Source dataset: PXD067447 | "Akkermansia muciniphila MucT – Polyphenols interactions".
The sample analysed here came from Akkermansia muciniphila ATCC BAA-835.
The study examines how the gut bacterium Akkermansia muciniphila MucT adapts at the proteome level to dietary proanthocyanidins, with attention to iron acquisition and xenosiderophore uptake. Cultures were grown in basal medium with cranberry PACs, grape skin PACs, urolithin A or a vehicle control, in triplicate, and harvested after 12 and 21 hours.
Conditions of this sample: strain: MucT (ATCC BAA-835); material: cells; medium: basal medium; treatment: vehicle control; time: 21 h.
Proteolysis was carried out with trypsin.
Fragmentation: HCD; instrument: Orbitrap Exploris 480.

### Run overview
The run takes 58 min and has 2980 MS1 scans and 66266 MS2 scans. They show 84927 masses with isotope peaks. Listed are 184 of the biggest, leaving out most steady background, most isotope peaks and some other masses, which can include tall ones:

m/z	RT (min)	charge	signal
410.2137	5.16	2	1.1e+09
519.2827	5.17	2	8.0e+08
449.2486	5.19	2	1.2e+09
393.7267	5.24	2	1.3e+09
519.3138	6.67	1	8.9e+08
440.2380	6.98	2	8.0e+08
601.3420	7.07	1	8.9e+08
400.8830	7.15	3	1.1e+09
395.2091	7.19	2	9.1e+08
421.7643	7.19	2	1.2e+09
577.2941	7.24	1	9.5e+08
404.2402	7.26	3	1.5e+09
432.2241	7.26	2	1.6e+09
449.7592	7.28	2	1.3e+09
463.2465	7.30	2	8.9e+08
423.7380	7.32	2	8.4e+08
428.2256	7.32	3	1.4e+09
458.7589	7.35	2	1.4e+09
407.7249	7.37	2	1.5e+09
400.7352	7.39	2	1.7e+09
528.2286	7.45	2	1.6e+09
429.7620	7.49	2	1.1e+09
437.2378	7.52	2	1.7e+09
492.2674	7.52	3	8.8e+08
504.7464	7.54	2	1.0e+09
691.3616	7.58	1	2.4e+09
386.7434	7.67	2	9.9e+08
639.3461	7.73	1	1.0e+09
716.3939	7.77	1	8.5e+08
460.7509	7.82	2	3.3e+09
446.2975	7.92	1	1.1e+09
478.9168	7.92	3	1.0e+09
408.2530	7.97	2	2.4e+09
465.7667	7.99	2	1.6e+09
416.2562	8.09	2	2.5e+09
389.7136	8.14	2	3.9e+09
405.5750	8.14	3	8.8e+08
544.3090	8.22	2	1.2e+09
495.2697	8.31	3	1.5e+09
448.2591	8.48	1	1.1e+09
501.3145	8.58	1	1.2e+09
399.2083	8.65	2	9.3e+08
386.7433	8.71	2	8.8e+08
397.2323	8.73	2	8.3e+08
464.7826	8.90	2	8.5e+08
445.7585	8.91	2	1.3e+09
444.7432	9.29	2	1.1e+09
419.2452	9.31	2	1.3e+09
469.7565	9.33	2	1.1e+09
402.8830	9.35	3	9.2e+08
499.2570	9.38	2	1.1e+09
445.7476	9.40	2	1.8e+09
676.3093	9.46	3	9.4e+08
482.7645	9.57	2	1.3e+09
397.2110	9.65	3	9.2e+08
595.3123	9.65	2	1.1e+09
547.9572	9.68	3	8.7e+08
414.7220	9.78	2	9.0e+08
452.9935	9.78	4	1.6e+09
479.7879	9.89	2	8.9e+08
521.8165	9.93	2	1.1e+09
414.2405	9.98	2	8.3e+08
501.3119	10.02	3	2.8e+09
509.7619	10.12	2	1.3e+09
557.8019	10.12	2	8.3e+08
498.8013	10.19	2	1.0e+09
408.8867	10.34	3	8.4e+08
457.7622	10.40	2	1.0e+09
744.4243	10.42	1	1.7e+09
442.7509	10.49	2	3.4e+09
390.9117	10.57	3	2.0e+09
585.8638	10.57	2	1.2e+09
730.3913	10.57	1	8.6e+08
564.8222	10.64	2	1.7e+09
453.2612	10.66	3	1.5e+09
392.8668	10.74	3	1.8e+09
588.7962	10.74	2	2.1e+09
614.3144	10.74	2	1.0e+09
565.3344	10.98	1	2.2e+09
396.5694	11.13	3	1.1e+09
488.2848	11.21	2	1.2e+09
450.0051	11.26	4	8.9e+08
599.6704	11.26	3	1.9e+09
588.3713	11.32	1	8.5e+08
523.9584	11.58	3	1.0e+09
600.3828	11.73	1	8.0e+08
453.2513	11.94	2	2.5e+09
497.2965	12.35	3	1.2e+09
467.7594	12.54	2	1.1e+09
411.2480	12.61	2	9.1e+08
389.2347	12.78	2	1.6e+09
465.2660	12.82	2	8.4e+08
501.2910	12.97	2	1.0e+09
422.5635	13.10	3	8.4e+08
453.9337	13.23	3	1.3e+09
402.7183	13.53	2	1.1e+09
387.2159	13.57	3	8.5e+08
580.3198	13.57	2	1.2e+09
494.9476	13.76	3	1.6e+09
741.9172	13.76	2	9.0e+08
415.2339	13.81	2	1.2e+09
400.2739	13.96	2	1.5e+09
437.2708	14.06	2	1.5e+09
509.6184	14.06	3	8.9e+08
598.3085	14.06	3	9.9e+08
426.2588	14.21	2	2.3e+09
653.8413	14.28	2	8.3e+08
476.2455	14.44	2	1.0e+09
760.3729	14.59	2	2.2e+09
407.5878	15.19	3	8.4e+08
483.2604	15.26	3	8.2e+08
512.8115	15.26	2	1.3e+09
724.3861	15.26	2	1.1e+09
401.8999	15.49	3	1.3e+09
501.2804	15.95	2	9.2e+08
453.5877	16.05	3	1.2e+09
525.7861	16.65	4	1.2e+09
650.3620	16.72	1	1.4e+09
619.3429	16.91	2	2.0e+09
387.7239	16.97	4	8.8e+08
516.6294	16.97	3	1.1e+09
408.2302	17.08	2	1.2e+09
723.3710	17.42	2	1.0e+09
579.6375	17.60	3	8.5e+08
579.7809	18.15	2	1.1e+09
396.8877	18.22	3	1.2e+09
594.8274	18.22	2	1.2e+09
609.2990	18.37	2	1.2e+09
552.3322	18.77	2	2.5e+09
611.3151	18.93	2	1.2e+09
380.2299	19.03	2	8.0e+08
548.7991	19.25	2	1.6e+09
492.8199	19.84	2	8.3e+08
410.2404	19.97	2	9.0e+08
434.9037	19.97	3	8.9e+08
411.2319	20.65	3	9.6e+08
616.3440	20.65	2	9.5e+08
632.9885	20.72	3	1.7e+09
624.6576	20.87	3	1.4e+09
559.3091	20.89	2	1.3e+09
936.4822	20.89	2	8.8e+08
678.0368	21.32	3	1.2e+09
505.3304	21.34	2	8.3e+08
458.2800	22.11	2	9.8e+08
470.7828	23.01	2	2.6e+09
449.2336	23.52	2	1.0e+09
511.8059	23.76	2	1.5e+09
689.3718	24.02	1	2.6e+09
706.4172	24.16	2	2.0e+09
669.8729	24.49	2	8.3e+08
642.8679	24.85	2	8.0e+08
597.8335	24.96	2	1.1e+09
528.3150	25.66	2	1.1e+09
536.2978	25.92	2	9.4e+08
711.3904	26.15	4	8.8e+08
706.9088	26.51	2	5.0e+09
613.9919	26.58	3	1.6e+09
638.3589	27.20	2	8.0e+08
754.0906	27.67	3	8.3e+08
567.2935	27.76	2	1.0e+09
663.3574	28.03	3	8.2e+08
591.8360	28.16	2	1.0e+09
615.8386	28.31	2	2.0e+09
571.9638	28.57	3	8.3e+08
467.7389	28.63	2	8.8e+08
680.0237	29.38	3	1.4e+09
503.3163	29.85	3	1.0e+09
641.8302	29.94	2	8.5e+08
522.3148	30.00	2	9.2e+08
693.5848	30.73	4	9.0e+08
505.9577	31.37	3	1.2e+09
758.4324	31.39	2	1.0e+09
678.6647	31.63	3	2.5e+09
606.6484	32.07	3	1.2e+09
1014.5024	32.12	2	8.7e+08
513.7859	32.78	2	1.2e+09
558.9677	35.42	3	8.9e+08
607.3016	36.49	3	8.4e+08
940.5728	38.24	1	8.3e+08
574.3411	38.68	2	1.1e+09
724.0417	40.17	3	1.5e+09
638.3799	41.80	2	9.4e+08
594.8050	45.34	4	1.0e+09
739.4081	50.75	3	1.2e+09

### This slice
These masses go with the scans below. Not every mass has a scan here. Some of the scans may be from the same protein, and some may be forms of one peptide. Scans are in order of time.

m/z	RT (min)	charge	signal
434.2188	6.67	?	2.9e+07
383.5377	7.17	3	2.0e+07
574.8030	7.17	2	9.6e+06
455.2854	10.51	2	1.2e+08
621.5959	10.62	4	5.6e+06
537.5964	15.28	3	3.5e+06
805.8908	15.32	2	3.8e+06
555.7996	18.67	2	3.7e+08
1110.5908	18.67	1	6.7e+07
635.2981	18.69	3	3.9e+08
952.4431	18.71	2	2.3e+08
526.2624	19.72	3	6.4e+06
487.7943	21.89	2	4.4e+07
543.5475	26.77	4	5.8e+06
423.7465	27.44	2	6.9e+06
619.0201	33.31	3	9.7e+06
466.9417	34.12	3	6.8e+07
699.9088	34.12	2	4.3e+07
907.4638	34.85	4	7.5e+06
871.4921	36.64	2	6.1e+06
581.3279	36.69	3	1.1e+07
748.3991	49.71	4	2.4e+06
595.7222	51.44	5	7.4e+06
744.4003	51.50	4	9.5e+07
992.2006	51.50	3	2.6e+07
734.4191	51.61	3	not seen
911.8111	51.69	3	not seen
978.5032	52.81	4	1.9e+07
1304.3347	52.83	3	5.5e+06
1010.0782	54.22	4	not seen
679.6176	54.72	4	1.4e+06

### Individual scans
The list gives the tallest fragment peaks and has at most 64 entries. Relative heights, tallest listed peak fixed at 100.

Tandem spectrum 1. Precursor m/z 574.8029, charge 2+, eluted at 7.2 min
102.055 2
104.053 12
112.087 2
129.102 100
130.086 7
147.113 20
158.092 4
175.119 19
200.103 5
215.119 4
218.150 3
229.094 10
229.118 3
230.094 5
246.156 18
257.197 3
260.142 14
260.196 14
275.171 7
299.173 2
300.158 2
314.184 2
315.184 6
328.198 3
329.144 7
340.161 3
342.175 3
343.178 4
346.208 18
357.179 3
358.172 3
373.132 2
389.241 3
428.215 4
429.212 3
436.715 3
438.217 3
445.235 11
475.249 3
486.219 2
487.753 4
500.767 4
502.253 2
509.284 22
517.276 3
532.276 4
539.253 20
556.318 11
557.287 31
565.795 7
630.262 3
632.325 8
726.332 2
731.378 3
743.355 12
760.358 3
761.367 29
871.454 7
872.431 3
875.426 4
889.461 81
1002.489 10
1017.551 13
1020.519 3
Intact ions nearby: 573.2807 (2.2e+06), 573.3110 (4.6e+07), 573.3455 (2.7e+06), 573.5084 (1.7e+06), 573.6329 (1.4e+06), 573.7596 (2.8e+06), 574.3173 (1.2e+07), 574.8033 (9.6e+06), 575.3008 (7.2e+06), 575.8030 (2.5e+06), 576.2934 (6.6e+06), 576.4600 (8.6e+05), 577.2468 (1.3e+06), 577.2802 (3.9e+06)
Putative peptide: MKKENEELK
How sure: very strong
Other contenders: none
Protein: Uncharacterized protein (Amuc_1054, B2UQZ5)
Marked peaks: imm(E) at 102.055, imm(M) at 104.053, y1-18 at 129.102, y1-17 at 130.086, y1 at 147.113, internal KK at 257.197, b2 at 260.142, y2 at 260.196, internal ENE at 373.132, y3 at 389.241, y7-17^2+ at 436.715, y7^2+ at 445.235, internal NEEL at 486.219, y8-17^2+ at 500.767, y8^2+ at 509.284, b4 at 517.276, prec-18^2+ at 565.795, y5 at 632.325, y6-18 at 743.355, b6 at 760.358, y6 at 761.367, y7-18 at 871.454, y7-17 at 872.431, y7 at 889.461, b8 at 1002.489, y8 at 1017.551

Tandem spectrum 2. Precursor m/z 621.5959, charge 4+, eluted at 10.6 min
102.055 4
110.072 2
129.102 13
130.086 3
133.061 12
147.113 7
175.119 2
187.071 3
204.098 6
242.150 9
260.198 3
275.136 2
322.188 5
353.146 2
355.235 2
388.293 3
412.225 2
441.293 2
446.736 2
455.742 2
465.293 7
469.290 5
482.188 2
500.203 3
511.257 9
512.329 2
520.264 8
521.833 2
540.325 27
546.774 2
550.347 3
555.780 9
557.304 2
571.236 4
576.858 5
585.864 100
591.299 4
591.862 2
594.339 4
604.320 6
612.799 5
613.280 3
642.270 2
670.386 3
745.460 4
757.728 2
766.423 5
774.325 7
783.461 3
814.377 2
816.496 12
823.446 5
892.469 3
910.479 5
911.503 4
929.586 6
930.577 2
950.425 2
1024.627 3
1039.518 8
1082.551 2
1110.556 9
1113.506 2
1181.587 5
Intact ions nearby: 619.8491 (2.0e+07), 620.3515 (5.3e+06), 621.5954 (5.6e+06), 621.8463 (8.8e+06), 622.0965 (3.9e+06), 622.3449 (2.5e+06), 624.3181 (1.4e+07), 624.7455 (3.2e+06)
Putative peptide: not identified

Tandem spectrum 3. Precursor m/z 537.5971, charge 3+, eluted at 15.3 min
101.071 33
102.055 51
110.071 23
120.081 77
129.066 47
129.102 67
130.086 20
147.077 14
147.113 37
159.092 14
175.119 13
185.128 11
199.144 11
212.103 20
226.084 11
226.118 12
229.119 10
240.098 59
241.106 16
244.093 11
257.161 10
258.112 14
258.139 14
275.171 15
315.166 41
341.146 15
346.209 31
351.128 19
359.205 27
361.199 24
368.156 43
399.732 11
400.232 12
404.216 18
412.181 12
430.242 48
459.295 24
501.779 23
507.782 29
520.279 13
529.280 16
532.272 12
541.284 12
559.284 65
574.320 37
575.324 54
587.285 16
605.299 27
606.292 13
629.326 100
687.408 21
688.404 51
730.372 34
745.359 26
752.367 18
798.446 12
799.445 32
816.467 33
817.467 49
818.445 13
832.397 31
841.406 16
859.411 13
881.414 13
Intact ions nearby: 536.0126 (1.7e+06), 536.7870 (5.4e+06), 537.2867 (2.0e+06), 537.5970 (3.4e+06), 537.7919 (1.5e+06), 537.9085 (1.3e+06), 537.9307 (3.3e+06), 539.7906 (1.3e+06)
Putative peptide: M[Oxidation]KVETFETPQDAAK
How sure: very strong
Other contenders: none
Protein: Glucosamine-6-phosphate deaminase (nagB, B2UN29)
Marked peaks: imm(Q) at 101.071, imm(E) at 102.055, imm(F) at 120.081, y1-18 at 129.102, y1-17 at 130.086, y1 at 147.113, y6^2+ at 315.166, internal PQD at 341.146, y4 at 404.216, internal PQDA at 412.181, y5 at 532.272, b5-18 at 587.285, b5 at 605.299, y6 at 629.326, y7 at 730.372, b6 at 752.367, y8-18 at 841.406, y8 at 859.411, b7 at 881.414

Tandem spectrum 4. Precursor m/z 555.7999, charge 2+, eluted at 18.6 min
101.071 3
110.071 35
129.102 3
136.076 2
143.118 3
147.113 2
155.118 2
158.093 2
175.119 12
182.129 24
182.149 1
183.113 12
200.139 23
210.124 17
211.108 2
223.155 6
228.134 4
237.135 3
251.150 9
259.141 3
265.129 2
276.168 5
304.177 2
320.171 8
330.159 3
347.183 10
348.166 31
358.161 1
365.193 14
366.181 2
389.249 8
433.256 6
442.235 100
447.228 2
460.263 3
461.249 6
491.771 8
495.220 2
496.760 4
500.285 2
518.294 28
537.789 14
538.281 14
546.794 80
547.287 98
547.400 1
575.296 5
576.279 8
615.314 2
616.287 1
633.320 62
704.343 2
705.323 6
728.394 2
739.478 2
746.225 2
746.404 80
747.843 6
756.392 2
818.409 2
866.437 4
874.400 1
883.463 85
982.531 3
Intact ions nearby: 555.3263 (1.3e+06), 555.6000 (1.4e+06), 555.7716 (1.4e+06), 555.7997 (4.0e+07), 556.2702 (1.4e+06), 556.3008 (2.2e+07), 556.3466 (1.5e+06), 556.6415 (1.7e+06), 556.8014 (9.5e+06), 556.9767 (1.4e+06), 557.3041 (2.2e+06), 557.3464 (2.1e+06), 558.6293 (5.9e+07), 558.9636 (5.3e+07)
Putative peptide: QVHLDELTR
How sure: very strong
Other contenders: none
Protein: Glucosamine-6-phosphate deaminase (nagB, B2UN29)
Marked peaks: a1 at 101.071, imm(H) at 110.071, y1-17 at 158.093, y1 at 175.119, a2 at 200.139, b2-18 at 210.124, b2-17 at 211.108, internal HL-28 at 223.155, b2 at 228.134, internal VH at 237.135, internal HL at 251.150, y2-17 at 259.141, y2 at 276.168, b3-18 at 347.183, b3-17 at 348.166, internal LDE at 358.161, b3 at 365.193, y3 at 389.249, y7^2+ at 442.235, b4-18 at 460.263, b4-17 at 461.249, y8^2+ at 491.771, internal HLDE at 495.220, y4-18 at 500.285, y4 at 518.294, prec-18^2+ at 546.794, prec-17^2+ at 547.287, b5-18 at 575.296, b5-17 at 576.279, y5-18 at 615.314, y5-17 at 616.287, y5 at 633.320, b6-18 at 704.343, b6-17 at 705.323, y6-18 at 728.394, y6 at 746.404, b7-17 at 818.409, y7-17 at 866.437, y7 at 883.463, y8 at 982.531

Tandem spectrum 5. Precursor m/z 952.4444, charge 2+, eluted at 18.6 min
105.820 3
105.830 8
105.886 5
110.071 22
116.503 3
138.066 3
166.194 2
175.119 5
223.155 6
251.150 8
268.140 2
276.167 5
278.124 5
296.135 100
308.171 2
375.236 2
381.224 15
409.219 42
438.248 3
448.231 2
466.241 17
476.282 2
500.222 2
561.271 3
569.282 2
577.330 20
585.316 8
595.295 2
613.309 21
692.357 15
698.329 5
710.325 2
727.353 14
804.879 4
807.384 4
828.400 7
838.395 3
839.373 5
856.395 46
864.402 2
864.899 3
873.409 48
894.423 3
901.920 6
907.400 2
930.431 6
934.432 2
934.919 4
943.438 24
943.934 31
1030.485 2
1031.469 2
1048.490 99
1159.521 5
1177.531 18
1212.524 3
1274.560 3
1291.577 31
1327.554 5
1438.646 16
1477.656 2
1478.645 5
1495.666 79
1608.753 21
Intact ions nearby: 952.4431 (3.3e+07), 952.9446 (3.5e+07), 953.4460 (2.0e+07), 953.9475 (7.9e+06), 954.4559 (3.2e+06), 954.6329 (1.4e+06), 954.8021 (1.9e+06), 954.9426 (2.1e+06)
Putative peptide: TGHIGFNEPGSDDTTVTR
How sure: very strong
Other contenders: none
Protein: Glucosamine-6-phosphate deaminase (nagB, B2UN29)
Marked peaks: imm(H) at 110.071, y1 at 175.119, internal HI-28 at 223.155, internal HI at 251.150, a3 at 268.140, y2 at 276.167, b3-18 at 278.124, b3 at 296.135, internal GHI at 308.171, y3 at 375.236, a4 at 381.224, b4 at 409.219, a5 at 438.248, b5-18 at 448.231, b5 at 466.241, y4 at 476.282, y5 at 577.330, a6 at 585.316, b6-18 at 595.295, b6 at 613.309, y6 at 692.357, b7-17 at 710.325, b7 at 727.353, y15^2+ at 804.879, y7 at 807.384, a8 at 828.400, b8-17 at 839.373, b8 at 856.395, y16-18^2+ at 864.402, y16-17^2+ at 864.899, y16^2+ at 873.409, y8 at 894.423, y17^2+ at 901.920, prec-18^2+ at 943.438, prec-17^2+ at 943.934, y10-18 at 1030.485, y10-17 at 1031.469, y10 at 1048.490, y11-18 at 1159.521, y11 at 1177.531, b12 at 1212.524, y12-17 at 1274.560, y12 at 1291.577, b13 at 1327.554, y13 at 1438.646, y14-18 at 1477.656, y14-17 at 1478.645, y14 at 1495.666, y15 at 1608.753

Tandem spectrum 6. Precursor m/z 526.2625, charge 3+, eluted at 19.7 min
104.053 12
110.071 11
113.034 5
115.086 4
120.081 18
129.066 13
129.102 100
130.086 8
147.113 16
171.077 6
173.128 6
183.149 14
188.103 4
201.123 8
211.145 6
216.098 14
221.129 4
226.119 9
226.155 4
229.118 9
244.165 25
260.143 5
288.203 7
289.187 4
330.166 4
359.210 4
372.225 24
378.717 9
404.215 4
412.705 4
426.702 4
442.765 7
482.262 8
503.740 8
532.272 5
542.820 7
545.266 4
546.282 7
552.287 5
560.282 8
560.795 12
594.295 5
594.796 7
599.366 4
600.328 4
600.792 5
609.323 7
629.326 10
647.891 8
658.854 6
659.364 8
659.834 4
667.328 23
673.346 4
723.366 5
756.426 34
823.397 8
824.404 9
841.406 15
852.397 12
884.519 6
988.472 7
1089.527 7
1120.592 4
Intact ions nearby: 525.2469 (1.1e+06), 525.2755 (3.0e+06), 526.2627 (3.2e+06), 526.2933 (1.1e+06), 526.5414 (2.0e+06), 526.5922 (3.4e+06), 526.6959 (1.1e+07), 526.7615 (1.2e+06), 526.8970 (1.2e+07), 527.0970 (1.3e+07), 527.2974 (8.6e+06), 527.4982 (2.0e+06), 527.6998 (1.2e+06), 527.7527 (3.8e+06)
Relative to scan 3, the neutral mass is about 34.00 Da lighter. The peaks in common include scan 3's y1, y4, y5 and y6.
Putative peptide: MKVETFET[Dehydrated]PQDAAK
How sure: weak
Other contenders: MKVETFE[Dehydrated]TPQDAAK [very weak]
Localization is not certain.
Protein: Glucosamine-6-phosphate deaminase (nagB, B2UN29)
Marked peaks for the leading candidate: imm(M) at 104.053, imm(F) at 120.081, y1-18 at 129.102, y1-17 at 130.086, y1 at 147.113, y2-17 at 201.123, b2 at 260.143, y3 at 289.187, internal VET at 330.166, b3 at 359.210, y4 at 404.215, y5 at 532.272, y10^2+ at 545.266, y6 at 629.326, y13^2+ at 723.366, y8-18 at 823.397, y8 at 841.406, y9 at 988.472, y10 at 1089.527

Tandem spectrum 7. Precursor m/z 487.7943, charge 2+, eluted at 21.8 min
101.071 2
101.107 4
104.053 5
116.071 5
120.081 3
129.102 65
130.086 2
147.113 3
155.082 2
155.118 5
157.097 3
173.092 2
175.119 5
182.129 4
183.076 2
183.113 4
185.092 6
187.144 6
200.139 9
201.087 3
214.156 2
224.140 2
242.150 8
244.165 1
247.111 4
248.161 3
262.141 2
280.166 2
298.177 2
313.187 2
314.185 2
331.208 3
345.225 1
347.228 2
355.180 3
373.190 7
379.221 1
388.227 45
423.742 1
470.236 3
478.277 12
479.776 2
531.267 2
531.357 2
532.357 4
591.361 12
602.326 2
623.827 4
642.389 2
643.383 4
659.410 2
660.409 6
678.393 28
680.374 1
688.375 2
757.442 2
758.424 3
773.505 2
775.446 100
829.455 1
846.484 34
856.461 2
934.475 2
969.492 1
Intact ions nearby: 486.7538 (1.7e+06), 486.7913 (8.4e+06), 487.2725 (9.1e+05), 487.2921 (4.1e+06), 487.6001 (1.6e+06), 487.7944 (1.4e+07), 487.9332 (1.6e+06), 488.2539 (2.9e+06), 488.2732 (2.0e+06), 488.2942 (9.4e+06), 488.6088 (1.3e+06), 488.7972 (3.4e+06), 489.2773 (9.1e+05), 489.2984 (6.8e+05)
Putative peptide: KAPSLFGVR
How sure: very strong
Other contenders: none
Protein: Uncharacterized protein (Amuc_1034, B2UQX5)
Marked peaks: a1 at 101.107, imm(F) at 120.081, internal GV-28 at 129.102, internal GV at 157.097, y1 at 175.119, b2-18 at 182.129, b2-17 at 183.113, internal PS at 185.092, b2 at 200.139, b3-17 at 280.166, internal PSL at 298.177, y3-17 at 314.185, y3 at 331.208, y7-18^2+ at 379.221, y7^2+ at 388.227, y8^2+ at 423.742, y4 at 478.277, y5 at 591.361, y6 at 678.393, y7-18 at 757.442, y7-17 at 758.424, y7 at 775.446, y8-17 at 829.455, y8 at 846.484

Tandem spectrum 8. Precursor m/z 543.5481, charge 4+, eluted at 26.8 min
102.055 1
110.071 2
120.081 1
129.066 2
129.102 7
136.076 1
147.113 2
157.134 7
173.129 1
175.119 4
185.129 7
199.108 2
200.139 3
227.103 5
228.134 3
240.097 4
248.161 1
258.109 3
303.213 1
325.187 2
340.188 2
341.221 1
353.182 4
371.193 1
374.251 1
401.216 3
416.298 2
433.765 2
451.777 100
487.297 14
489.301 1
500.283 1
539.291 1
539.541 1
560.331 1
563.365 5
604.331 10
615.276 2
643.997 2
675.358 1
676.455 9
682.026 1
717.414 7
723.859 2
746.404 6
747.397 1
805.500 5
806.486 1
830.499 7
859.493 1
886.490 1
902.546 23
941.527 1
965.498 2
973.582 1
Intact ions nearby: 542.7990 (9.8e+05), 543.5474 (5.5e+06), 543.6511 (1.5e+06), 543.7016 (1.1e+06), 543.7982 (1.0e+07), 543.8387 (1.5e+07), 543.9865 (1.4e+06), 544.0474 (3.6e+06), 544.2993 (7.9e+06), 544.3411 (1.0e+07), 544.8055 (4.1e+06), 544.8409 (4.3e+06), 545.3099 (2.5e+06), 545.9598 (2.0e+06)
Putative peptide: KLGAELLHTKEFEDWAKR
How sure: strong
Other contenders: none
Protein: Uncharacterized protein (Amuc_1034, B2UQX5)
Marked peaks: imm(E) at 102.055, imm(H) at 110.071, imm(F) at 120.081, y1 at 175.119, y2 at 303.213, y3 at 374.251, prec-17^4+ at 539.291, prec-17^4+ 13C at 539.541, y4 at 560.331, y16^3+ at 643.997, y5 at 675.358, y11^2+ at 723.859, y16^2+ at 965.498
Further peaks fit a co-eluting peptide: IAPELFLKR (2+), giving b2 at 185.129, y3 at 416.298, y4 at 563.365, y5 at 676.455, y7 at 902.546, y8 at 973.582

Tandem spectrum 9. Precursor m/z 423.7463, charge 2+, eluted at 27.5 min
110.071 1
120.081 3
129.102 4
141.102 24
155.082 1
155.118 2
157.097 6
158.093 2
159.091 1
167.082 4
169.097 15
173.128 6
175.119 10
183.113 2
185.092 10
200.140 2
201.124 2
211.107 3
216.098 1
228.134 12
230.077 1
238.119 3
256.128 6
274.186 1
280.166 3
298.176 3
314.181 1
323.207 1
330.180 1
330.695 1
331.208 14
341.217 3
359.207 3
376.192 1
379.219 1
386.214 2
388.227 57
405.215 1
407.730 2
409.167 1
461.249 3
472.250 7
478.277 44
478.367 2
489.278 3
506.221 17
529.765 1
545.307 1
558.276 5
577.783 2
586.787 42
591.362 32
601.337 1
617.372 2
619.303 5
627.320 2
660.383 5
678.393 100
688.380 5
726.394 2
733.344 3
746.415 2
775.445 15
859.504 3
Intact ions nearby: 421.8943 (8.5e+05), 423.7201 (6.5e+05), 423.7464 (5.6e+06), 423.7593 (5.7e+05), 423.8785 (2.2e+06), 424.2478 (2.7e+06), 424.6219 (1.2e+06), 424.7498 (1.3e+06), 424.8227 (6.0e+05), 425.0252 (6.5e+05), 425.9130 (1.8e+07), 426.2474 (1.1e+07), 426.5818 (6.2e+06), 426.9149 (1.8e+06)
Relative to scan 7, this peptide measures about 128.10 Da lighter. Recurring here: that scan's y1, y3, y4, y5, y6, y7 and y7^2+.
Putative peptide: APSLFGVR
How sure: very strong
Other contenders: none
Protein: Uncharacterized protein (Amuc_1034, B2UQX5)
Marked peaks: imm(F) at 120.081, internal GV-28 at 129.102, a2 at 141.102, internal GV at 157.097, y1-17 at 158.093, internal PS-18 at 167.082, b2 at 169.097, internal SL-28 at 173.128, y1 at 175.119, internal SL-18 at 183.113, internal PS at 185.092, internal SL at 201.124, a3 at 228.134, b3-18 at 238.119, b3 at 256.128, y2 at 274.186, internal PSL-18 at 280.166, internal PSL at 298.176, y3-17 at 314.181, y6-18^2+ at 330.695, y3 at 331.208, y7-18^2+ at 379.219, y7^2+ at 388.227, internal SLFG at 405.215, y4-17 at 461.249, y4 at 478.277, y5 at 591.362, internal PSLFGV at 601.337, y6-18 at 660.383, y6 at 678.393, y7 at 775.445

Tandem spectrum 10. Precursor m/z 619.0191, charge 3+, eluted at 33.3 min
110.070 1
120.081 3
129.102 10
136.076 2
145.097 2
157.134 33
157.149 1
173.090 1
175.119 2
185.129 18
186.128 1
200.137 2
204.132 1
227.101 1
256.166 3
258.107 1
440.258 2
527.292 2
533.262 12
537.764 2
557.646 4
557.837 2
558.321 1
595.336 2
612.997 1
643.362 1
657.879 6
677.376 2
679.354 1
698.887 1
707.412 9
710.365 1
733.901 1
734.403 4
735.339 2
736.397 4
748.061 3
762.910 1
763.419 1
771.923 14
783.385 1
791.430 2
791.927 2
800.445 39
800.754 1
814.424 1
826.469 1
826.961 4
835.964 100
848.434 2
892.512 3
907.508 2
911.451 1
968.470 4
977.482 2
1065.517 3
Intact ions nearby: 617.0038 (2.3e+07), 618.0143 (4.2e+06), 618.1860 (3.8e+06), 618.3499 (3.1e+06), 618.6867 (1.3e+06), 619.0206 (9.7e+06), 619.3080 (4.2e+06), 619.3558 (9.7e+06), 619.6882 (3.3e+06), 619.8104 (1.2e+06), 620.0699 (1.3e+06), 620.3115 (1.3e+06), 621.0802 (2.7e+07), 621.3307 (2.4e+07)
Putative peptide: ALAGEVAELIRTRAAEGK
How sure: strong
Other contenders: none
Protein: Glucosamine-6-phosphate deaminase (nagB, B2UN29)
Marked peaks: y1-18 at 129.102, a2 at 157.134, b2 at 185.129, y2 at 204.132, b3 at 256.166, internal AGE at 258.107, y16^3+ at 557.646, y10^2+ at 557.837, y17^3+ at 595.336, y12^2+ at 657.879, y13^2+ at 707.412, y14-17^2+ at 763.419, y15-17^2+ at 791.927, y15^2+ at 800.445, b16^2+ at 826.469, y16-18^2+ at 826.961, y16^2+ at 835.964, y17^2+ at 892.512
Further peaks fit a co-eluting peptide: TAPGQCFWSIK (2+), giving b2 at 173.090, y6 at 783.385, y7 at 911.451, y8 at 968.470, y9 at 1065.517

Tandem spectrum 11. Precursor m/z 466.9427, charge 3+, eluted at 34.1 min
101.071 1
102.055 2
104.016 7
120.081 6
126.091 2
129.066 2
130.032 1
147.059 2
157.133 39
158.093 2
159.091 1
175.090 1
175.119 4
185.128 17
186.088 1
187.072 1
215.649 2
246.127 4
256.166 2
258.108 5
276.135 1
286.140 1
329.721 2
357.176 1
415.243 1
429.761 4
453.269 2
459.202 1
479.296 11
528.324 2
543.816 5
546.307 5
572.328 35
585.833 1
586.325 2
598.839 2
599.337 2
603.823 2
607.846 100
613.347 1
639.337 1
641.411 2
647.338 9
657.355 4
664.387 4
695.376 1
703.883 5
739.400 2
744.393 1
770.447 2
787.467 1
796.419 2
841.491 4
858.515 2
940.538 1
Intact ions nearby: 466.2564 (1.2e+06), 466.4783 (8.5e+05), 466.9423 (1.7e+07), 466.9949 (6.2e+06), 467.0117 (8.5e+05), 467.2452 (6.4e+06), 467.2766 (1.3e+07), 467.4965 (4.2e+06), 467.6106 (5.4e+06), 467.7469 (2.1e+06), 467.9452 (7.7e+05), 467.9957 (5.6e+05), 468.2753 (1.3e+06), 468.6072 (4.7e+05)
Relative to scan 10, the neutral mass is about 456.23 Da lighter. Shared peaks include that scan's b2 and b3. Moved by the same mass, divided by the ion's charge: scan 10's y10^2+ to 329.721 (y5^2+ here), y12^2+ to 429.761 (y7^2+ here), y13^2+ to 479.296 (y8^2+ here), y15^2+ to 572.328 (y10^2+ here), y16^2+ to 607.846 (y11^2+ here).
Putative peptide: ALAGEVAELIRTR
How sure: very strong
Other contenders: none
Protein: Glucosamine-6-phosphate deaminase (nagB, B2UN29)
Marked peaks: internal AG-28 at 101.071, imm(E) at 102.055, internal AG at 129.066, a2 at 157.133, y1-17 at 158.093, y1 at 175.119, b2 at 185.128, internal GE at 187.072, b3 at 256.166, internal AGE at 258.108, internal GEV at 286.140, y5^2+ at 329.721, internal AGEV at 357.176, y3-17 at 415.243, y7^2+ at 429.761, y8^2+ at 479.296, y4-17 at 528.324, y9^2+ at 543.816, y10^2+ at 572.328, y11-18^2+ at 598.839, y11-17^2+ at 599.337, y11^2+ at 607.846, y5-17 at 641.411, y12^2+ at 664.387, y6-17 at 770.447, y7-17 at 841.491, y7 at 858.515

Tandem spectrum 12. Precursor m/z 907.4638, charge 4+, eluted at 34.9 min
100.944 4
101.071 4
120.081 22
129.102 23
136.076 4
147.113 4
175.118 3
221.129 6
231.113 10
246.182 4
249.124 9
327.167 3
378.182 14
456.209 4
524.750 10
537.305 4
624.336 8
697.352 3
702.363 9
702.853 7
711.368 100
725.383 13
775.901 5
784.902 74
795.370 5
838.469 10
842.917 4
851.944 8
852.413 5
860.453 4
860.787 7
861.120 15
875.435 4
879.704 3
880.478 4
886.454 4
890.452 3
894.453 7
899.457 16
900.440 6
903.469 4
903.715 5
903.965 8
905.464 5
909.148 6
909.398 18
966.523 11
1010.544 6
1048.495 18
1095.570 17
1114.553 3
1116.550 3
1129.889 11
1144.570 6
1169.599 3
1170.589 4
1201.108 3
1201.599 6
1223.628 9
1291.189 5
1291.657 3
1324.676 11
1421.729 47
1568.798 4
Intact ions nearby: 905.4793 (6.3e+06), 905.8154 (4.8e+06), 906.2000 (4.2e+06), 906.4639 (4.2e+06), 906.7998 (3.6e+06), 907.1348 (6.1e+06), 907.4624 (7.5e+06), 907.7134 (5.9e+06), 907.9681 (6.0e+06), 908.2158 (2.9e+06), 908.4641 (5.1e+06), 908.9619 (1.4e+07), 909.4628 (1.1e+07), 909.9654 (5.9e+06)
Putative peptide: no reliable match

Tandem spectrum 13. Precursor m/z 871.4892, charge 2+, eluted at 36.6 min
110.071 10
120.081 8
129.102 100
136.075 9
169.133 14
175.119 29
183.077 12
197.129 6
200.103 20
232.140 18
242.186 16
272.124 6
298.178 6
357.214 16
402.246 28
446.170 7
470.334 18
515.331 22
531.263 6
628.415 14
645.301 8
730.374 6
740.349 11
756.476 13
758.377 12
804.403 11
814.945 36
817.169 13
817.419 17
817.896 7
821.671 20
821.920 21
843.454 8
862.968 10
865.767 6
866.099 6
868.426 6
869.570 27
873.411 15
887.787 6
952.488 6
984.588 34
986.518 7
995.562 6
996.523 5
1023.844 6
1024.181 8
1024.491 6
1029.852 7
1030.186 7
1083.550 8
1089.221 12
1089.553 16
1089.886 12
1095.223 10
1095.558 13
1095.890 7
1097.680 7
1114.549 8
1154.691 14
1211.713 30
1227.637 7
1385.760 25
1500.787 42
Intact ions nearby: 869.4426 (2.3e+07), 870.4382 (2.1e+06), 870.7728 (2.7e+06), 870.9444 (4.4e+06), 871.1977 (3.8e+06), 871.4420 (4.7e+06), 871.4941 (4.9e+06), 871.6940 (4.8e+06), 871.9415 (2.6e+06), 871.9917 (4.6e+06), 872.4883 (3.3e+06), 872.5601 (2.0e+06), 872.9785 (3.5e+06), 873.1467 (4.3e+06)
Putative peptide: IKDC[Propionamide]GGIDLQILGIGR
How sure: strong
Other contenders: none
Protein: Glucosamine-6-phosphate deaminase (nagB, B2UN29)
Marked peaks: y1 at 175.119, y2 at 232.140, b2 at 242.186, b3 at 357.214, y4 at 402.246, y5 at 515.331, b4 at 531.263, y6 at 628.415, b6 at 645.301, y7 at 756.476, b7 at 758.377, y15^2+ at 814.945, prec-17^2+ at 862.968, y8 at 869.570, b8 at 873.411, y9 at 984.588, y10 at 1097.680, b10 at 1114.549, y11 at 1154.691, y12 at 1211.713, b11 at 1227.637, y13 at 1385.760, y14 at 1500.787

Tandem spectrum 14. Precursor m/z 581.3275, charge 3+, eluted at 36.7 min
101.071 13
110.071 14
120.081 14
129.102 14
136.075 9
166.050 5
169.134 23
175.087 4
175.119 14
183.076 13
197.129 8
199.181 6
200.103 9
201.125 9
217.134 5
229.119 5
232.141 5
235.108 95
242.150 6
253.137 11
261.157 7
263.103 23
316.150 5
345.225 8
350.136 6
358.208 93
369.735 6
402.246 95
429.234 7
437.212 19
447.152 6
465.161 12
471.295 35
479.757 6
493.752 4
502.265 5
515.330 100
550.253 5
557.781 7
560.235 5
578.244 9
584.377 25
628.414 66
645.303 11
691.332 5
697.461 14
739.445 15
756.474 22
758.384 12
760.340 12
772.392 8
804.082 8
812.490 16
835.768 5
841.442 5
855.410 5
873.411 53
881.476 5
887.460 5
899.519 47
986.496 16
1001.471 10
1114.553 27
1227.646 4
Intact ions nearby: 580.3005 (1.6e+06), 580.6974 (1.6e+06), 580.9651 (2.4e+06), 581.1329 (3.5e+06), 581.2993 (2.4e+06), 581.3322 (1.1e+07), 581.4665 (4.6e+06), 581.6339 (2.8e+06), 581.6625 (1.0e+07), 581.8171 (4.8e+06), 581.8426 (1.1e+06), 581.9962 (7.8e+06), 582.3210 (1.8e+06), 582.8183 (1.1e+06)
The same neutral mass as scan 13, in a different charge state and at about the same time. Shared peaks include scan 13's b10, b11, y1, y2, y4, y5, y6 and y7.
Putative peptide: IKDC[Propionamide]GGIDLQILGIGR
How sure: moderate
Other contenders: none
Protein: Glucosamine-6-phosphate deaminase (nagB, B2UN29), if the peptide is right
Marked peaks: imm(Q) at 101.071, y1 at 175.119, internal ID-28 at 201.125, internal ID at 229.119, y2 at 232.141, internal LQ at 242.150, y3 at 345.225, y4 at 402.246, b8^2+ at 437.212, b9^2+ at 493.752, y5 at 515.330, b10^2+ at 557.781, y6 at 628.414, b6 at 645.303, y7-17 at 739.445, y7 at 756.474, b7 at 758.384, b8-18 at 855.410, b8 at 873.411, b9 at 986.496, b10 at 1114.553, b11 at 1227.646

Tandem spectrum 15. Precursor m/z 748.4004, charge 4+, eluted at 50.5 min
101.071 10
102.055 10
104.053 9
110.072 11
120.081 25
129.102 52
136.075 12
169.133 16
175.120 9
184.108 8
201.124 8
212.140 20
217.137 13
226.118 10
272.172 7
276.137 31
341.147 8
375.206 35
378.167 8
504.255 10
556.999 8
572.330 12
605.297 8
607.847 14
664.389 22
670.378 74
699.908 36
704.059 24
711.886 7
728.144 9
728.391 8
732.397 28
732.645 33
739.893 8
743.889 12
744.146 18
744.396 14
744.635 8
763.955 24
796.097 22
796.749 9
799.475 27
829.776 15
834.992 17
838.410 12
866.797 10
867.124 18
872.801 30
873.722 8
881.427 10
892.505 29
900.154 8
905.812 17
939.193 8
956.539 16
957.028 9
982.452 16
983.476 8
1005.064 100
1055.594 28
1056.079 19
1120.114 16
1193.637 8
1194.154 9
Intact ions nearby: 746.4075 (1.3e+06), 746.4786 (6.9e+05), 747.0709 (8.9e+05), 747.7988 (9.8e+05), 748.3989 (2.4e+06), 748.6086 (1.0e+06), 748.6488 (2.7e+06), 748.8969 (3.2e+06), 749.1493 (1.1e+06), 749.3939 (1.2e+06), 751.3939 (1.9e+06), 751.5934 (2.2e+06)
Compared with scan 11, the neutral mass is about 1591.77 Da heavier. The peaks in common include scan 11's y1, y10^2+, y11^2+ and y12^2+.
Putative peptide: M[Oxidation]KVETFETPQDAAKALAGEVAELIRTR
How sure: very strong
Other contenders: none
Protein: Glucosamine-6-phosphate deaminase (nagB, B2UN29)
Marked peaks: imm(Q) at 101.071, imm(E) at 102.055, imm(M) at 104.053, imm(F) at 120.081, y1 at 175.120, b2-64 at 212.140, internal PQ at 226.118, b2 at 276.137, internal PQD at 341.147, b3 at 375.206, internal ETF at 378.167, b4 at 504.255, y16^3+ at 556.999, y10^2+ at 572.330, b5 at 605.297, y11^2+ at 607.847, y12^2+ at 664.389, y19^3+ at 670.378, y13^2+ at 699.908, y20^3+ at 704.059, prec-64^4+ at 732.397, prec-64^4+ 13C at 732.645, prec-18^4+ at 743.889, prec-17^4+ at 744.146, prec-17^4+ 13C at 744.396, y14^2+ at 763.955, y22^3+ at 796.097, y15^2+ at 799.475, y23^3+ at 829.776, y16^2+ at 834.992, y24^3+ at 872.801, y17^2+ at 892.505, b25^3+ at 905.812, y18^2+ at 956.539, b8 at 982.452, y19^2+ at 1005.064, y20^2+ at 1055.594, y21^2+ at 1120.114, y22^2+ at 1193.637

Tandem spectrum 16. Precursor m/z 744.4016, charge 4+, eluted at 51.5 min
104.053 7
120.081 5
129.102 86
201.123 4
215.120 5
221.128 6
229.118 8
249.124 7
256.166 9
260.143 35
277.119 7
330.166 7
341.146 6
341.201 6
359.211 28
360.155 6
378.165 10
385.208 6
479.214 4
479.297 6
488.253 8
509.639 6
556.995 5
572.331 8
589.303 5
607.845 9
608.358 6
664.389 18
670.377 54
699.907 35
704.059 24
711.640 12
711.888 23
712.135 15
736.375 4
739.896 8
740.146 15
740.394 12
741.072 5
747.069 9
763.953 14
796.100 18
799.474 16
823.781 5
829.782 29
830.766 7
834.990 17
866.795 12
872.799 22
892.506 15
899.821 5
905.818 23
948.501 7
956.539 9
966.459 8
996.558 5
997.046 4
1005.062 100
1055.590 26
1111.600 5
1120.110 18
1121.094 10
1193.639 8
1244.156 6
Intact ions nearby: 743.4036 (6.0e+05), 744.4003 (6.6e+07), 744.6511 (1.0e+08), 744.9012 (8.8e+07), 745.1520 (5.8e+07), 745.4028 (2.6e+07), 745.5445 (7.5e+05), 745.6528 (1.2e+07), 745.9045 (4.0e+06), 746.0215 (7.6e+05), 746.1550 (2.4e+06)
Relative to scan 15, this peptide measures about 16.00 Da lighter. Recurring here: scan 15's y19^3+, y20^2+, y20^3+, y21^2+, y22^2+, y22^3+, y23^3+ and y24^3+. Shifted by that mass: scan 15's b2 to 260.143, b3 to 359.211, b4 to 488.253, b5 to 589.303, b8 to 966.459.
Putative peptide: MKVETFETPQDAAKALAGEVAELIRTR
How sure: very strong
Other contenders: none
Protein: Glucosamine-6-phosphate deaminase (nagB, B2UN29)
Marked peaks: imm(M) at 104.053, imm(F) at 120.081, internal VE-28 at 201.123, internal TF-28 at 221.128, internal VE at 229.118, internal TF at 249.124, internal ALA at 256.166, b2 at 260.143, internal FE at 277.119, internal VET at 330.166, internal PQD at 341.146, b3-18 at 341.201, b3 at 359.211, internal ETF-18 at 360.155, internal ETF at 378.165, internal TFET at 479.214, y8^2+ at 479.297, b4 at 488.253, y14^3+ at 509.639, y16^3+ at 556.995, y10^2+ at 572.331, b5 at 589.303, y11^2+ at 607.845, y12^2+ at 664.389, y19^3+ at 670.377, y13^2+ at 699.907, y20^3+ at 704.059, y26^4+ at 711.640, y26^4+ 13C at 711.888, y26^4+ 13C2 at 712.135, b6 at 736.375, prec-18^4+ at 739.896, prec-17^4+ at 740.146, prec-17^4+ 13C at 740.394, y21^3+ at 747.069, y14^2+ at 763.953, y22^3+ at 796.100, y15^2+ at 799.474, y23^3+ at 829.782, y16^2+ at 834.990, y24^3+ at 872.799, y17^2+ at 892.506, y25^3+ at 905.818, y18^2+ at 956.539, b8 at 966.459, y19-17^2+ at 996.558, y19^2+ at 1005.062, y20^2+ at 1055.590, y21-17^2+ at 1111.600, y21^2+ at 1120.110, y22^2+ at 1193.639, y23^2+ at 1244.156

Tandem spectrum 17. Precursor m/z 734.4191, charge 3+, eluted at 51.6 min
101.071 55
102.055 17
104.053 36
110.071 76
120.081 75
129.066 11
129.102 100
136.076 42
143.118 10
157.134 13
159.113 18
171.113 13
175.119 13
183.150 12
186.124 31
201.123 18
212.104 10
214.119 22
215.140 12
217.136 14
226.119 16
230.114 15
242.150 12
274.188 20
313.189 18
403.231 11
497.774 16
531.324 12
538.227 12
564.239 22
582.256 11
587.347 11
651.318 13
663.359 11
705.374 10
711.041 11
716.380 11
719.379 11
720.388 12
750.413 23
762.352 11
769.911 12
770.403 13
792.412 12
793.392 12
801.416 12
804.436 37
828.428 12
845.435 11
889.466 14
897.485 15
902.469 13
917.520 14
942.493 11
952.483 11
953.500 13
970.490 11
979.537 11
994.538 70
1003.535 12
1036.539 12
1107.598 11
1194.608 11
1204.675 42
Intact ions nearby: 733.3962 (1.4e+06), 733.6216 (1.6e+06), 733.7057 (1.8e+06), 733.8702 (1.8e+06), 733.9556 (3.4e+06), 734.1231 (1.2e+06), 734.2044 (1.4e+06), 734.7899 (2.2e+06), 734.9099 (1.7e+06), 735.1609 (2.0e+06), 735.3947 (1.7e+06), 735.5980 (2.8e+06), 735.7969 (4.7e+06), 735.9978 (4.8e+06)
Putative peptide: NVVLGLATGATPLPFYAELVR
How sure: very strong
Other contenders: none
Protein: Glucosamine-6-phosphate deaminase (nagB, B2UN29)
Marked peaks: imm(E) at 102.055, imm(F) at 120.081, imm(Y) at 136.076, y1 at 175.119, a2 at 186.124, internal ATG-18 at 212.104, b2 at 214.119, internal ATG at 230.114, internal GLA at 242.150, y2 at 274.188, b3 at 313.189, y8^2+ at 497.774, y5 at 587.347, y6 at 750.413, y7 at 897.485, y8 at 994.538, y10 at 1204.675

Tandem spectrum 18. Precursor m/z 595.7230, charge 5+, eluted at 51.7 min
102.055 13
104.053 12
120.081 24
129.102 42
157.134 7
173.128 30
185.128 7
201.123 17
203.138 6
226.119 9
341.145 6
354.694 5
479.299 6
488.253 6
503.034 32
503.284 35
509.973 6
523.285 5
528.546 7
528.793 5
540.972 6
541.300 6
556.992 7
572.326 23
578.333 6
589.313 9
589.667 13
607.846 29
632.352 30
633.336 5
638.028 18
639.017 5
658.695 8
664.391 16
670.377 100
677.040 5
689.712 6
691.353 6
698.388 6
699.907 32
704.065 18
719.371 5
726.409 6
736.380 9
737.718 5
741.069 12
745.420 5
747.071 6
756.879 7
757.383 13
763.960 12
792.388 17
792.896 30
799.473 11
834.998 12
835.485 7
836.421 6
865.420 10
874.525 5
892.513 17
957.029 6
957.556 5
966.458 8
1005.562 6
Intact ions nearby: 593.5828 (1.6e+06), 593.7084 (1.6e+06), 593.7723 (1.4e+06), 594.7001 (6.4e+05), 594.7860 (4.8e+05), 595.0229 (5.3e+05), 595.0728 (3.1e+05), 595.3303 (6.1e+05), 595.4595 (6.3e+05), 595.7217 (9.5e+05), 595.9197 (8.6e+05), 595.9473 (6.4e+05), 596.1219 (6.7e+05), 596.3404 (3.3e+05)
The same neutral mass as scan 16, at another charge and at about the same time. Recurring here: scan 16's y14^2+, y15^2+, y16^2+, y16^3+, y17^2+, y19^3+, y20^3+ and y21^3+.
Putative peptide: MKVETFETPQDAAKALAGEVAELIRTR
How sure: very strong
Other contenders: none
Protein: Glucosamine-6-phosphate deaminase (nagB, B2UN29)
Marked peaks: imm(E) at 102.055, imm(M) at 104.053, imm(F) at 120.081, internal AL-28 at 157.134, internal AL at 185.128, internal PQ at 226.119, internal PQD at 341.145, y8^2+ at 479.299, b4 at 488.253, y16^3+ at 556.992, y10^2+ at 572.326, y11^2+ at 607.846, y18^3+ at 638.028, y12^2+ at 664.391, y19^3+ at 670.377, y13^2+ at 699.907, y20^3+ at 704.065, b6 at 736.380, y21^3+ at 747.071, y14^2+ at 763.960, y15^2+ at 799.473, y16^2+ at 834.998, b7 at 865.420, y17^2+ at 892.513, b8 at 966.458

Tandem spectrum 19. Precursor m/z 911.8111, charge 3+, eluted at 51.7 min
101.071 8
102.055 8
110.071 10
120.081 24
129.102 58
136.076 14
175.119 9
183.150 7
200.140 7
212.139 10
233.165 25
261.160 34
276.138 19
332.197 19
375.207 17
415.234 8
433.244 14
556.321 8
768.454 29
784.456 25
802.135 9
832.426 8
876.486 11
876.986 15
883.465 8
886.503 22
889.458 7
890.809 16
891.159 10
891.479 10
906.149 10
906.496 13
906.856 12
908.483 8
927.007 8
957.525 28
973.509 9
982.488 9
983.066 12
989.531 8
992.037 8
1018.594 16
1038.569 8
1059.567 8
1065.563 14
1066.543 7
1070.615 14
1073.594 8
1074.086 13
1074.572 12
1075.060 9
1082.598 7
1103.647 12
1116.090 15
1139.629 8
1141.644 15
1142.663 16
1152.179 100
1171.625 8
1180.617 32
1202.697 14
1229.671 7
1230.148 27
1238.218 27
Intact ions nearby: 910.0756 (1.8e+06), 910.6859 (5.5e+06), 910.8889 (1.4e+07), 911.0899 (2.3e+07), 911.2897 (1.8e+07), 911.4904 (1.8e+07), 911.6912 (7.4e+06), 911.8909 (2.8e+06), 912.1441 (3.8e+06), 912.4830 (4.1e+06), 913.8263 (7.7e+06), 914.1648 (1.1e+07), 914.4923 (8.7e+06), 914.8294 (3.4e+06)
Compared with scan 15, this peptide measures about 257.16 Da lighter. Recurring here: that scan's b2, b3 and y1. Shifted by that mass, divided by the ion's charge: that scan's y19^2+ to 876.486 (y17^2+ here), y20^2+ to 927.007 (y18^2+ here).
Putative peptide: M[Oxidation]KVETFETPQDAAKALAGEVAELIR
How sure: strong
Other contenders: none
Protein: Glucosamine-6-phosphate deaminase (nagB, B2UN29)
Marked peaks: imm(Q) at 101.071, imm(E) at 102.055, imm(F) at 120.081, y1 at 175.119, b2-64 at 212.139, b2 at 276.138, b3 at 375.207, y7^2+ at 415.234, y17^2+ at 876.486, y17^2+ 13C at 876.986, y8 at 886.503, prec-17^3+ at 906.149, y18^2+ at 927.007, y9 at 957.525, y10 at 1070.615, y11 at 1141.644

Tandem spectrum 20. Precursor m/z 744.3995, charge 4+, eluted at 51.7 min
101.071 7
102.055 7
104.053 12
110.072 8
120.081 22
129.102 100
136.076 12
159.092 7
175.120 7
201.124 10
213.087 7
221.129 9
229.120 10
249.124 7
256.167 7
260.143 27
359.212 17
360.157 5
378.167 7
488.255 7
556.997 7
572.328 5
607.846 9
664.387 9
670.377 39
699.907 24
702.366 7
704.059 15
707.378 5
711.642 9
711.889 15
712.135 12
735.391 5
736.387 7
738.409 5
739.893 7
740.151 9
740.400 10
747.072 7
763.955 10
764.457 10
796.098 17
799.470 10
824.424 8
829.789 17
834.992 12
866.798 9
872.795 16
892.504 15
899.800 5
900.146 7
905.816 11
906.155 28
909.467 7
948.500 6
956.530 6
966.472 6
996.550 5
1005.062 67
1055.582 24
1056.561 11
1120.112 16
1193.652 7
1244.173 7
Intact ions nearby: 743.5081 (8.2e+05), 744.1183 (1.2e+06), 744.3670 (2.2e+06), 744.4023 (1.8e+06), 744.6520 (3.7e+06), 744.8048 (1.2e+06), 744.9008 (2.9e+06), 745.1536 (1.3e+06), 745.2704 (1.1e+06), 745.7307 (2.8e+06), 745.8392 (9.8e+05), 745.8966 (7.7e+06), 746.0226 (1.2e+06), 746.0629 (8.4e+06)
The same precursor as scan 16 and at about the same time. Shared peaks include scan 16's y21^3+, y22^2+, y22^3+, y23^2+, y23^3+, y24^3+, y25^3+ and y26^4+.
Putative peptide: MKVETFETPQDAAKALAGEVAELIRTR
How sure: very strong
Other contenders: none
Protein: Glucosamine-6-phosphate deaminase (nagB, B2UN29)
Marked peaks: imm(Q) at 101.071, imm(E) at 102.055, imm(M) at 104.053, imm(F) at 120.081, y1 at 175.120, internal VE-28 at 201.124, internal TF-28 at 221.129, internal VE at 229.120, internal TF at 249.124, internal ALA at 256.167, b2 at 260.143, b3 at 359.212, internal ETF-18 at 360.157, internal ETF at 378.167, b4 at 488.255, y16^3+ at 556.997, y10^2+ at 572.328, y11^2+ at 607.846, y12^2+ at 664.387, y19^3+ at 670.377, y13^2+ at 699.907, y20^3+ at 704.059, y26^4+ at 711.642, y26^4+ 13C at 711.889, y26^4+ 13C2 at 712.135, prec-18^4+ at 739.893, prec-17^4+ at 740.151, prec-17^4+ 13C at 740.400, y21^3+ at 747.072, y14^2+ at 763.955, y14^2+ 13C at 764.457, y22^3+ at 796.098, y15^2+ at 799.470, y23^3+ at 829.789, y16^2+ at 834.992, y24^3+ at 872.795, y17^2+ at 892.504, y25^3+ at 905.816, y25^3+ 13C at 906.155, y26^3+ at 948.500, y18^2+ at 956.530, b8 at 966.472, y19-17^2+ at 996.550, y19^2+ at 1005.062, y20^2+ at 1055.582, y21^2+ at 1120.112, y22^2+ at 1193.652, y23^2+ at 1244.173

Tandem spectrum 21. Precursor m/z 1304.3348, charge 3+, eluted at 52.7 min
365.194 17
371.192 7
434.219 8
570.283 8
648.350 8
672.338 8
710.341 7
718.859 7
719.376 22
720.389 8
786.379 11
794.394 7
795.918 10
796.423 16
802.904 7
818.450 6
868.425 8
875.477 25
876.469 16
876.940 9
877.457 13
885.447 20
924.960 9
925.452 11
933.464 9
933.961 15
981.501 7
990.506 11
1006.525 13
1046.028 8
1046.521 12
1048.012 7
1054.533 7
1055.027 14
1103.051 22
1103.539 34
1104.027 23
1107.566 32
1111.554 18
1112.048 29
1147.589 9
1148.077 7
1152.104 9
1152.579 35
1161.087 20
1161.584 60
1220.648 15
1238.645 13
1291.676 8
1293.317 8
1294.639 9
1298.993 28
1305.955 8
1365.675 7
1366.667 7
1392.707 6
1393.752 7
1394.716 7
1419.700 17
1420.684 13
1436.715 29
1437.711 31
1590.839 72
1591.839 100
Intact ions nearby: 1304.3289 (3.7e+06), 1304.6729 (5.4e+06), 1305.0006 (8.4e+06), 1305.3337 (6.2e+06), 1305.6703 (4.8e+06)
Putative peptide: QVHLDELTRSDAAPAFGGIENVPTTAITMGVATIMGAR
How sure: very strong
Other contenders: none
Protein: Glucosamine-6-phosphate deaminase (nagB, B2UN29)
Marked peaks: b3 at 365.194, internal PTTA at 371.192, y4 at 434.219, y6 at 648.350, b13-17^2+ at 710.341, b13^2+ at 718.859, y7 at 719.376, b15-17^2+ at 794.394, y16^2+ at 795.918, y16^2+ 13C at 796.423, b15^2+ at 802.904, y8 at 818.450, y9 at 875.477, b18-17^2+ at 924.960, b18^2+ at 933.464, b18^2+ 13C at 933.961, b19-17^2+ at 981.501, y10 at 1006.525, b20-17^2+ at 1046.028, b20-17^2+ 13C at 1046.521, b20^2+ at 1054.533, b20^2+ 13C at 1055.027, b21-17^2+ at 1103.051, y11 at 1107.566, b21^2+ at 1111.554, b21^2+ 13C at 1112.048, b22-17^2+ at 1152.579, b22^2+ at 1161.087, b10-18 at 1161.584, y12 at 1220.648, y13 at 1291.676, b11 at 1294.639, b12 at 1365.675, b12 13C at 1366.667, b13-17 at 1419.700, b13 at 1436.715, b13 13C at 1437.711, y16 at 1590.839, y16 13C at 1591.839

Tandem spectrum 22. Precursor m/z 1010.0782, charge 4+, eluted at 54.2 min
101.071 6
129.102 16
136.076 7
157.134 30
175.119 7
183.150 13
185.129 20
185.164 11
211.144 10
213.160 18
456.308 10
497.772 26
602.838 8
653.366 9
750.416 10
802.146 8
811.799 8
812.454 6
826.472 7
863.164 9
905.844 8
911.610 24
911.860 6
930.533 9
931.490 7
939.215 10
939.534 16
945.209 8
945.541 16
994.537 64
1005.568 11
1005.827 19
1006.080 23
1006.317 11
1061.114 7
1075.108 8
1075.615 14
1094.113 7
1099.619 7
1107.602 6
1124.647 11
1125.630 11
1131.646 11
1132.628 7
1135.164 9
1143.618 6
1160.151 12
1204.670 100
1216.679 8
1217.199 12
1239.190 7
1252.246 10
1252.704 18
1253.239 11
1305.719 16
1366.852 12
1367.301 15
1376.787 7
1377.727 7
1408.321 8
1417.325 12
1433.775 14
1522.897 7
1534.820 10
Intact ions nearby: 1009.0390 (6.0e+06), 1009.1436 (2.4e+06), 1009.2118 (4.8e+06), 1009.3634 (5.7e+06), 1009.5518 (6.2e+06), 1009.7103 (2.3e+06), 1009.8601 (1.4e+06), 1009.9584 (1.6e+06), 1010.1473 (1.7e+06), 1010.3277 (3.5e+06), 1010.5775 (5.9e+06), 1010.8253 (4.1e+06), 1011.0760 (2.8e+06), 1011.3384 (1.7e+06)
Against scan 17, the neutral mass is about 1836.05 Da heavier. Recurring here: scan 17's y1, y6, y8, y8^2+ and y10.
Putative peptide: ALAGEVAELIRTRAAEGKNVVLGLATGATPLPFYAELVR
How sure: strong
Other contenders: none
Protein: Glucosamine-6-phosphate deaminase (nagB, B2UN29)
Marked peaks: imm(Y) at 136.076, a2 at 157.134, y1 at 175.119, internal PL-28 at 183.150, b2 at 185.129, internal VL-28 at 185.164, internal PL at 211.144, internal VL at 213.160, y8^2+ at 497.772, y10^2+ at 602.838, y11^2+ at 653.366, y6 at 750.416, b16^2+ at 826.472, b29^3+ at 945.209, b29^3+ 13C at 945.541, y8 at 994.537, prec-18^4+ at 1005.568, prec-17^4+ at 1005.827, prec-17^4+ 13C at 1006.080, b21^2+ at 1075.108, b21^2+ 13C at 1075.615, y31^3+ at 1099.619, y9 at 1107.602, b22^2+ at 1131.646, b23^2+ at 1160.151, y10 at 1204.670, b24^2+ at 1216.679, b25^2+ at 1252.246, y11 at 1305.719, b29-18^2+ at 1408.321, b29^2+ at 1417.325, y13 at 1433.775, b15 at 1522.897, y14 at 1534.820

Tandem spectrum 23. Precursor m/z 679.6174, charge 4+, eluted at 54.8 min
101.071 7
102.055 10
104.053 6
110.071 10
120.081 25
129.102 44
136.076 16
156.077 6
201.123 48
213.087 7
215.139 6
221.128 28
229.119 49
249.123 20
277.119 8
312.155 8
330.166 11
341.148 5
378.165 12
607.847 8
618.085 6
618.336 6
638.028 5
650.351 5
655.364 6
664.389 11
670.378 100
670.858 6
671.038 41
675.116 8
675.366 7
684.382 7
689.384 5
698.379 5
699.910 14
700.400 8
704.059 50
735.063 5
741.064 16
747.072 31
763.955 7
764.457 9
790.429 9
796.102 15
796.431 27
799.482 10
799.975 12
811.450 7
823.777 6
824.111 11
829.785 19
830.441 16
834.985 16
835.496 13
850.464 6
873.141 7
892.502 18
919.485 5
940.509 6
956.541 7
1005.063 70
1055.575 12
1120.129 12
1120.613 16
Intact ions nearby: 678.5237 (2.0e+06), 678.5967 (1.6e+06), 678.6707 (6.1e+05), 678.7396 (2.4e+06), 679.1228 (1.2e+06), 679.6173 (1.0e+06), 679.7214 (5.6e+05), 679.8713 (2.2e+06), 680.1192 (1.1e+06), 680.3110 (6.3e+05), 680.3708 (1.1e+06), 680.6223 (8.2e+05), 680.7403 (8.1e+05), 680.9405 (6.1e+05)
Relative to scan 20, the neutral mass is about 259.13 Da lighter. The peaks in common include scan 20's y18^2+, y19^2+, y19^3+, y20^2+, y20^3+, y21^3+, y22^3+ and y23^3+.
Putative peptide: VETFETPQDAAKALAGEVAELIRTR
How sure: very strong
Other contenders: none
Protein: Glucosamine-6-phosphate deaminase (nagB, B2UN29)
Marked peaks: imm(Q) at 101.071, imm(E) at 102.055, imm(F) at 120.081, a2 at 201.123, internal TF-28 at 221.128, b2 at 229.119, internal TF at 249.123, internal FE at 277.119, b3-18 at 312.155, b3 at 330.166, internal PQD at 341.148, internal ETF at 378.165, y11^2+ at 607.847, y18^3+ at 638.028, y12^2+ at 664.389, y19^3+ at 670.378, prec-18^4+ at 675.116, prec-17^4+ at 675.366, y13^2+ at 699.910, y20^3+ at 704.059, y21^3+ at 747.072, y14^2+ at 763.955, y14^2+ 13C at 764.457, y22^3+ at 796.102, y22^3+ 13C at 796.431, y15^2+ at 799.482, y23^3+ at 829.785, y16^2+ at 834.985, y17^2+ at 892.502, y18^2+ at 956.541, y19^2+ at 1005.063, y20^2+ at 1055.575

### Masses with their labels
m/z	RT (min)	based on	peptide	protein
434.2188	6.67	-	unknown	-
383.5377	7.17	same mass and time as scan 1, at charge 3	MKKENEELK	Uncharacterized protein (B2UQZ5)
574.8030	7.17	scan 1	MKKENEELK	Uncharacterized protein (B2UQZ5)
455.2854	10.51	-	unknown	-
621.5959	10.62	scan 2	unknown	-
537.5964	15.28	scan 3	M[Oxidation]KVETFETPQDAAK	nagB
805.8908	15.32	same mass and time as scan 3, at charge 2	M[Oxidation]KVETFETPQDAAK	nagB
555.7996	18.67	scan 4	QVHLDELTR	nagB
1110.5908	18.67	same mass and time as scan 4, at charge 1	QVHLDELTR	nagB
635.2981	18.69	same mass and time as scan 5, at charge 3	TGHIGFNEPGSDDTTVTR	nagB
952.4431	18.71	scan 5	TGHIGFNEPGSDDTTVTR	nagB
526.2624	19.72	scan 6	MKVETFET[Dehydrated]PQDAAK (site uncertain)	nagB
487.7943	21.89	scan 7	KAPSLFGVR	Uncharacterized protein (B2UQX5)
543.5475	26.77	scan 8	KLGAELLHTKEFEDWAKR	Uncharacterized protein (B2UQX5)
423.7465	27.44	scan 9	APSLFGVR	Uncharacterized protein (B2UQX5)
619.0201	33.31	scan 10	ALAGEVAELIRTRAAEGK	nagB
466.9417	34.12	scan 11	ALAGEVAELIRTR	nagB
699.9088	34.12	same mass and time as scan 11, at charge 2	ALAGEVAELIRTR	nagB
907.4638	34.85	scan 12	unknown	-
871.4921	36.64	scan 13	IKDC[Propionamide]GGIDLQILGIGR	nagB
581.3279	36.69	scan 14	IKDC[Propionamide]GGIDLQILGIGR (uncertain)	nagB, if the peptide is right
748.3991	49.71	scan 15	M[Oxidation]KVETFETPQDAAKALAGEVAELIRTR	nagB
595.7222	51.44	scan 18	MKVETFETPQDAAKALAGEVAELIRTR	nagB
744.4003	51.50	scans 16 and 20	MKVETFETPQDAAKALAGEVAELIRTR	nagB
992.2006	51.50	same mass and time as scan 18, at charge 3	MKVETFETPQDAAKALAGEVAELIRTR	nagB
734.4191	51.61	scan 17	NVVLGLATGATPLPFYAELVR	nagB
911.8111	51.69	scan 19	M[Oxidation]KVETFETPQDAAKALAGEVAELIR	nagB
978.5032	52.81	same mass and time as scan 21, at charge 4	QVHLDELTRSDAAPAFGGIENVPTTAITMGVATIMGAR	nagB
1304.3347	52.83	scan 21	QVHLDELTRSDAAPAFGGIENVPTTAITMGVATIMGAR	nagB
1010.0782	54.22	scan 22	ALAGEVAELIRTRAAEGKNVVLGLATGATPLPFYAELVR	nagB
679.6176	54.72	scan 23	VETFETPQDAAKALAGEVAELIRTR	nagB

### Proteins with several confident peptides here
- Scans 3, 4, 5, 6, 10, 11, 13, 15, 16, 17, 18, 19, 20, 21, 22 and 23: 12 peptides of Glucosamine-6-phosphate deaminase (nagB, B2UN29). These scans cover residues 57-109 and 182-253 of its 303 residues. Scan 14 may belong here too.
- Scans 7, 8 and 9: 3 peptides of Uncharacterized protein (Amuc_1034, B2UQX5). These scans cover residues 144-161 and 192-200 of its 327 residues.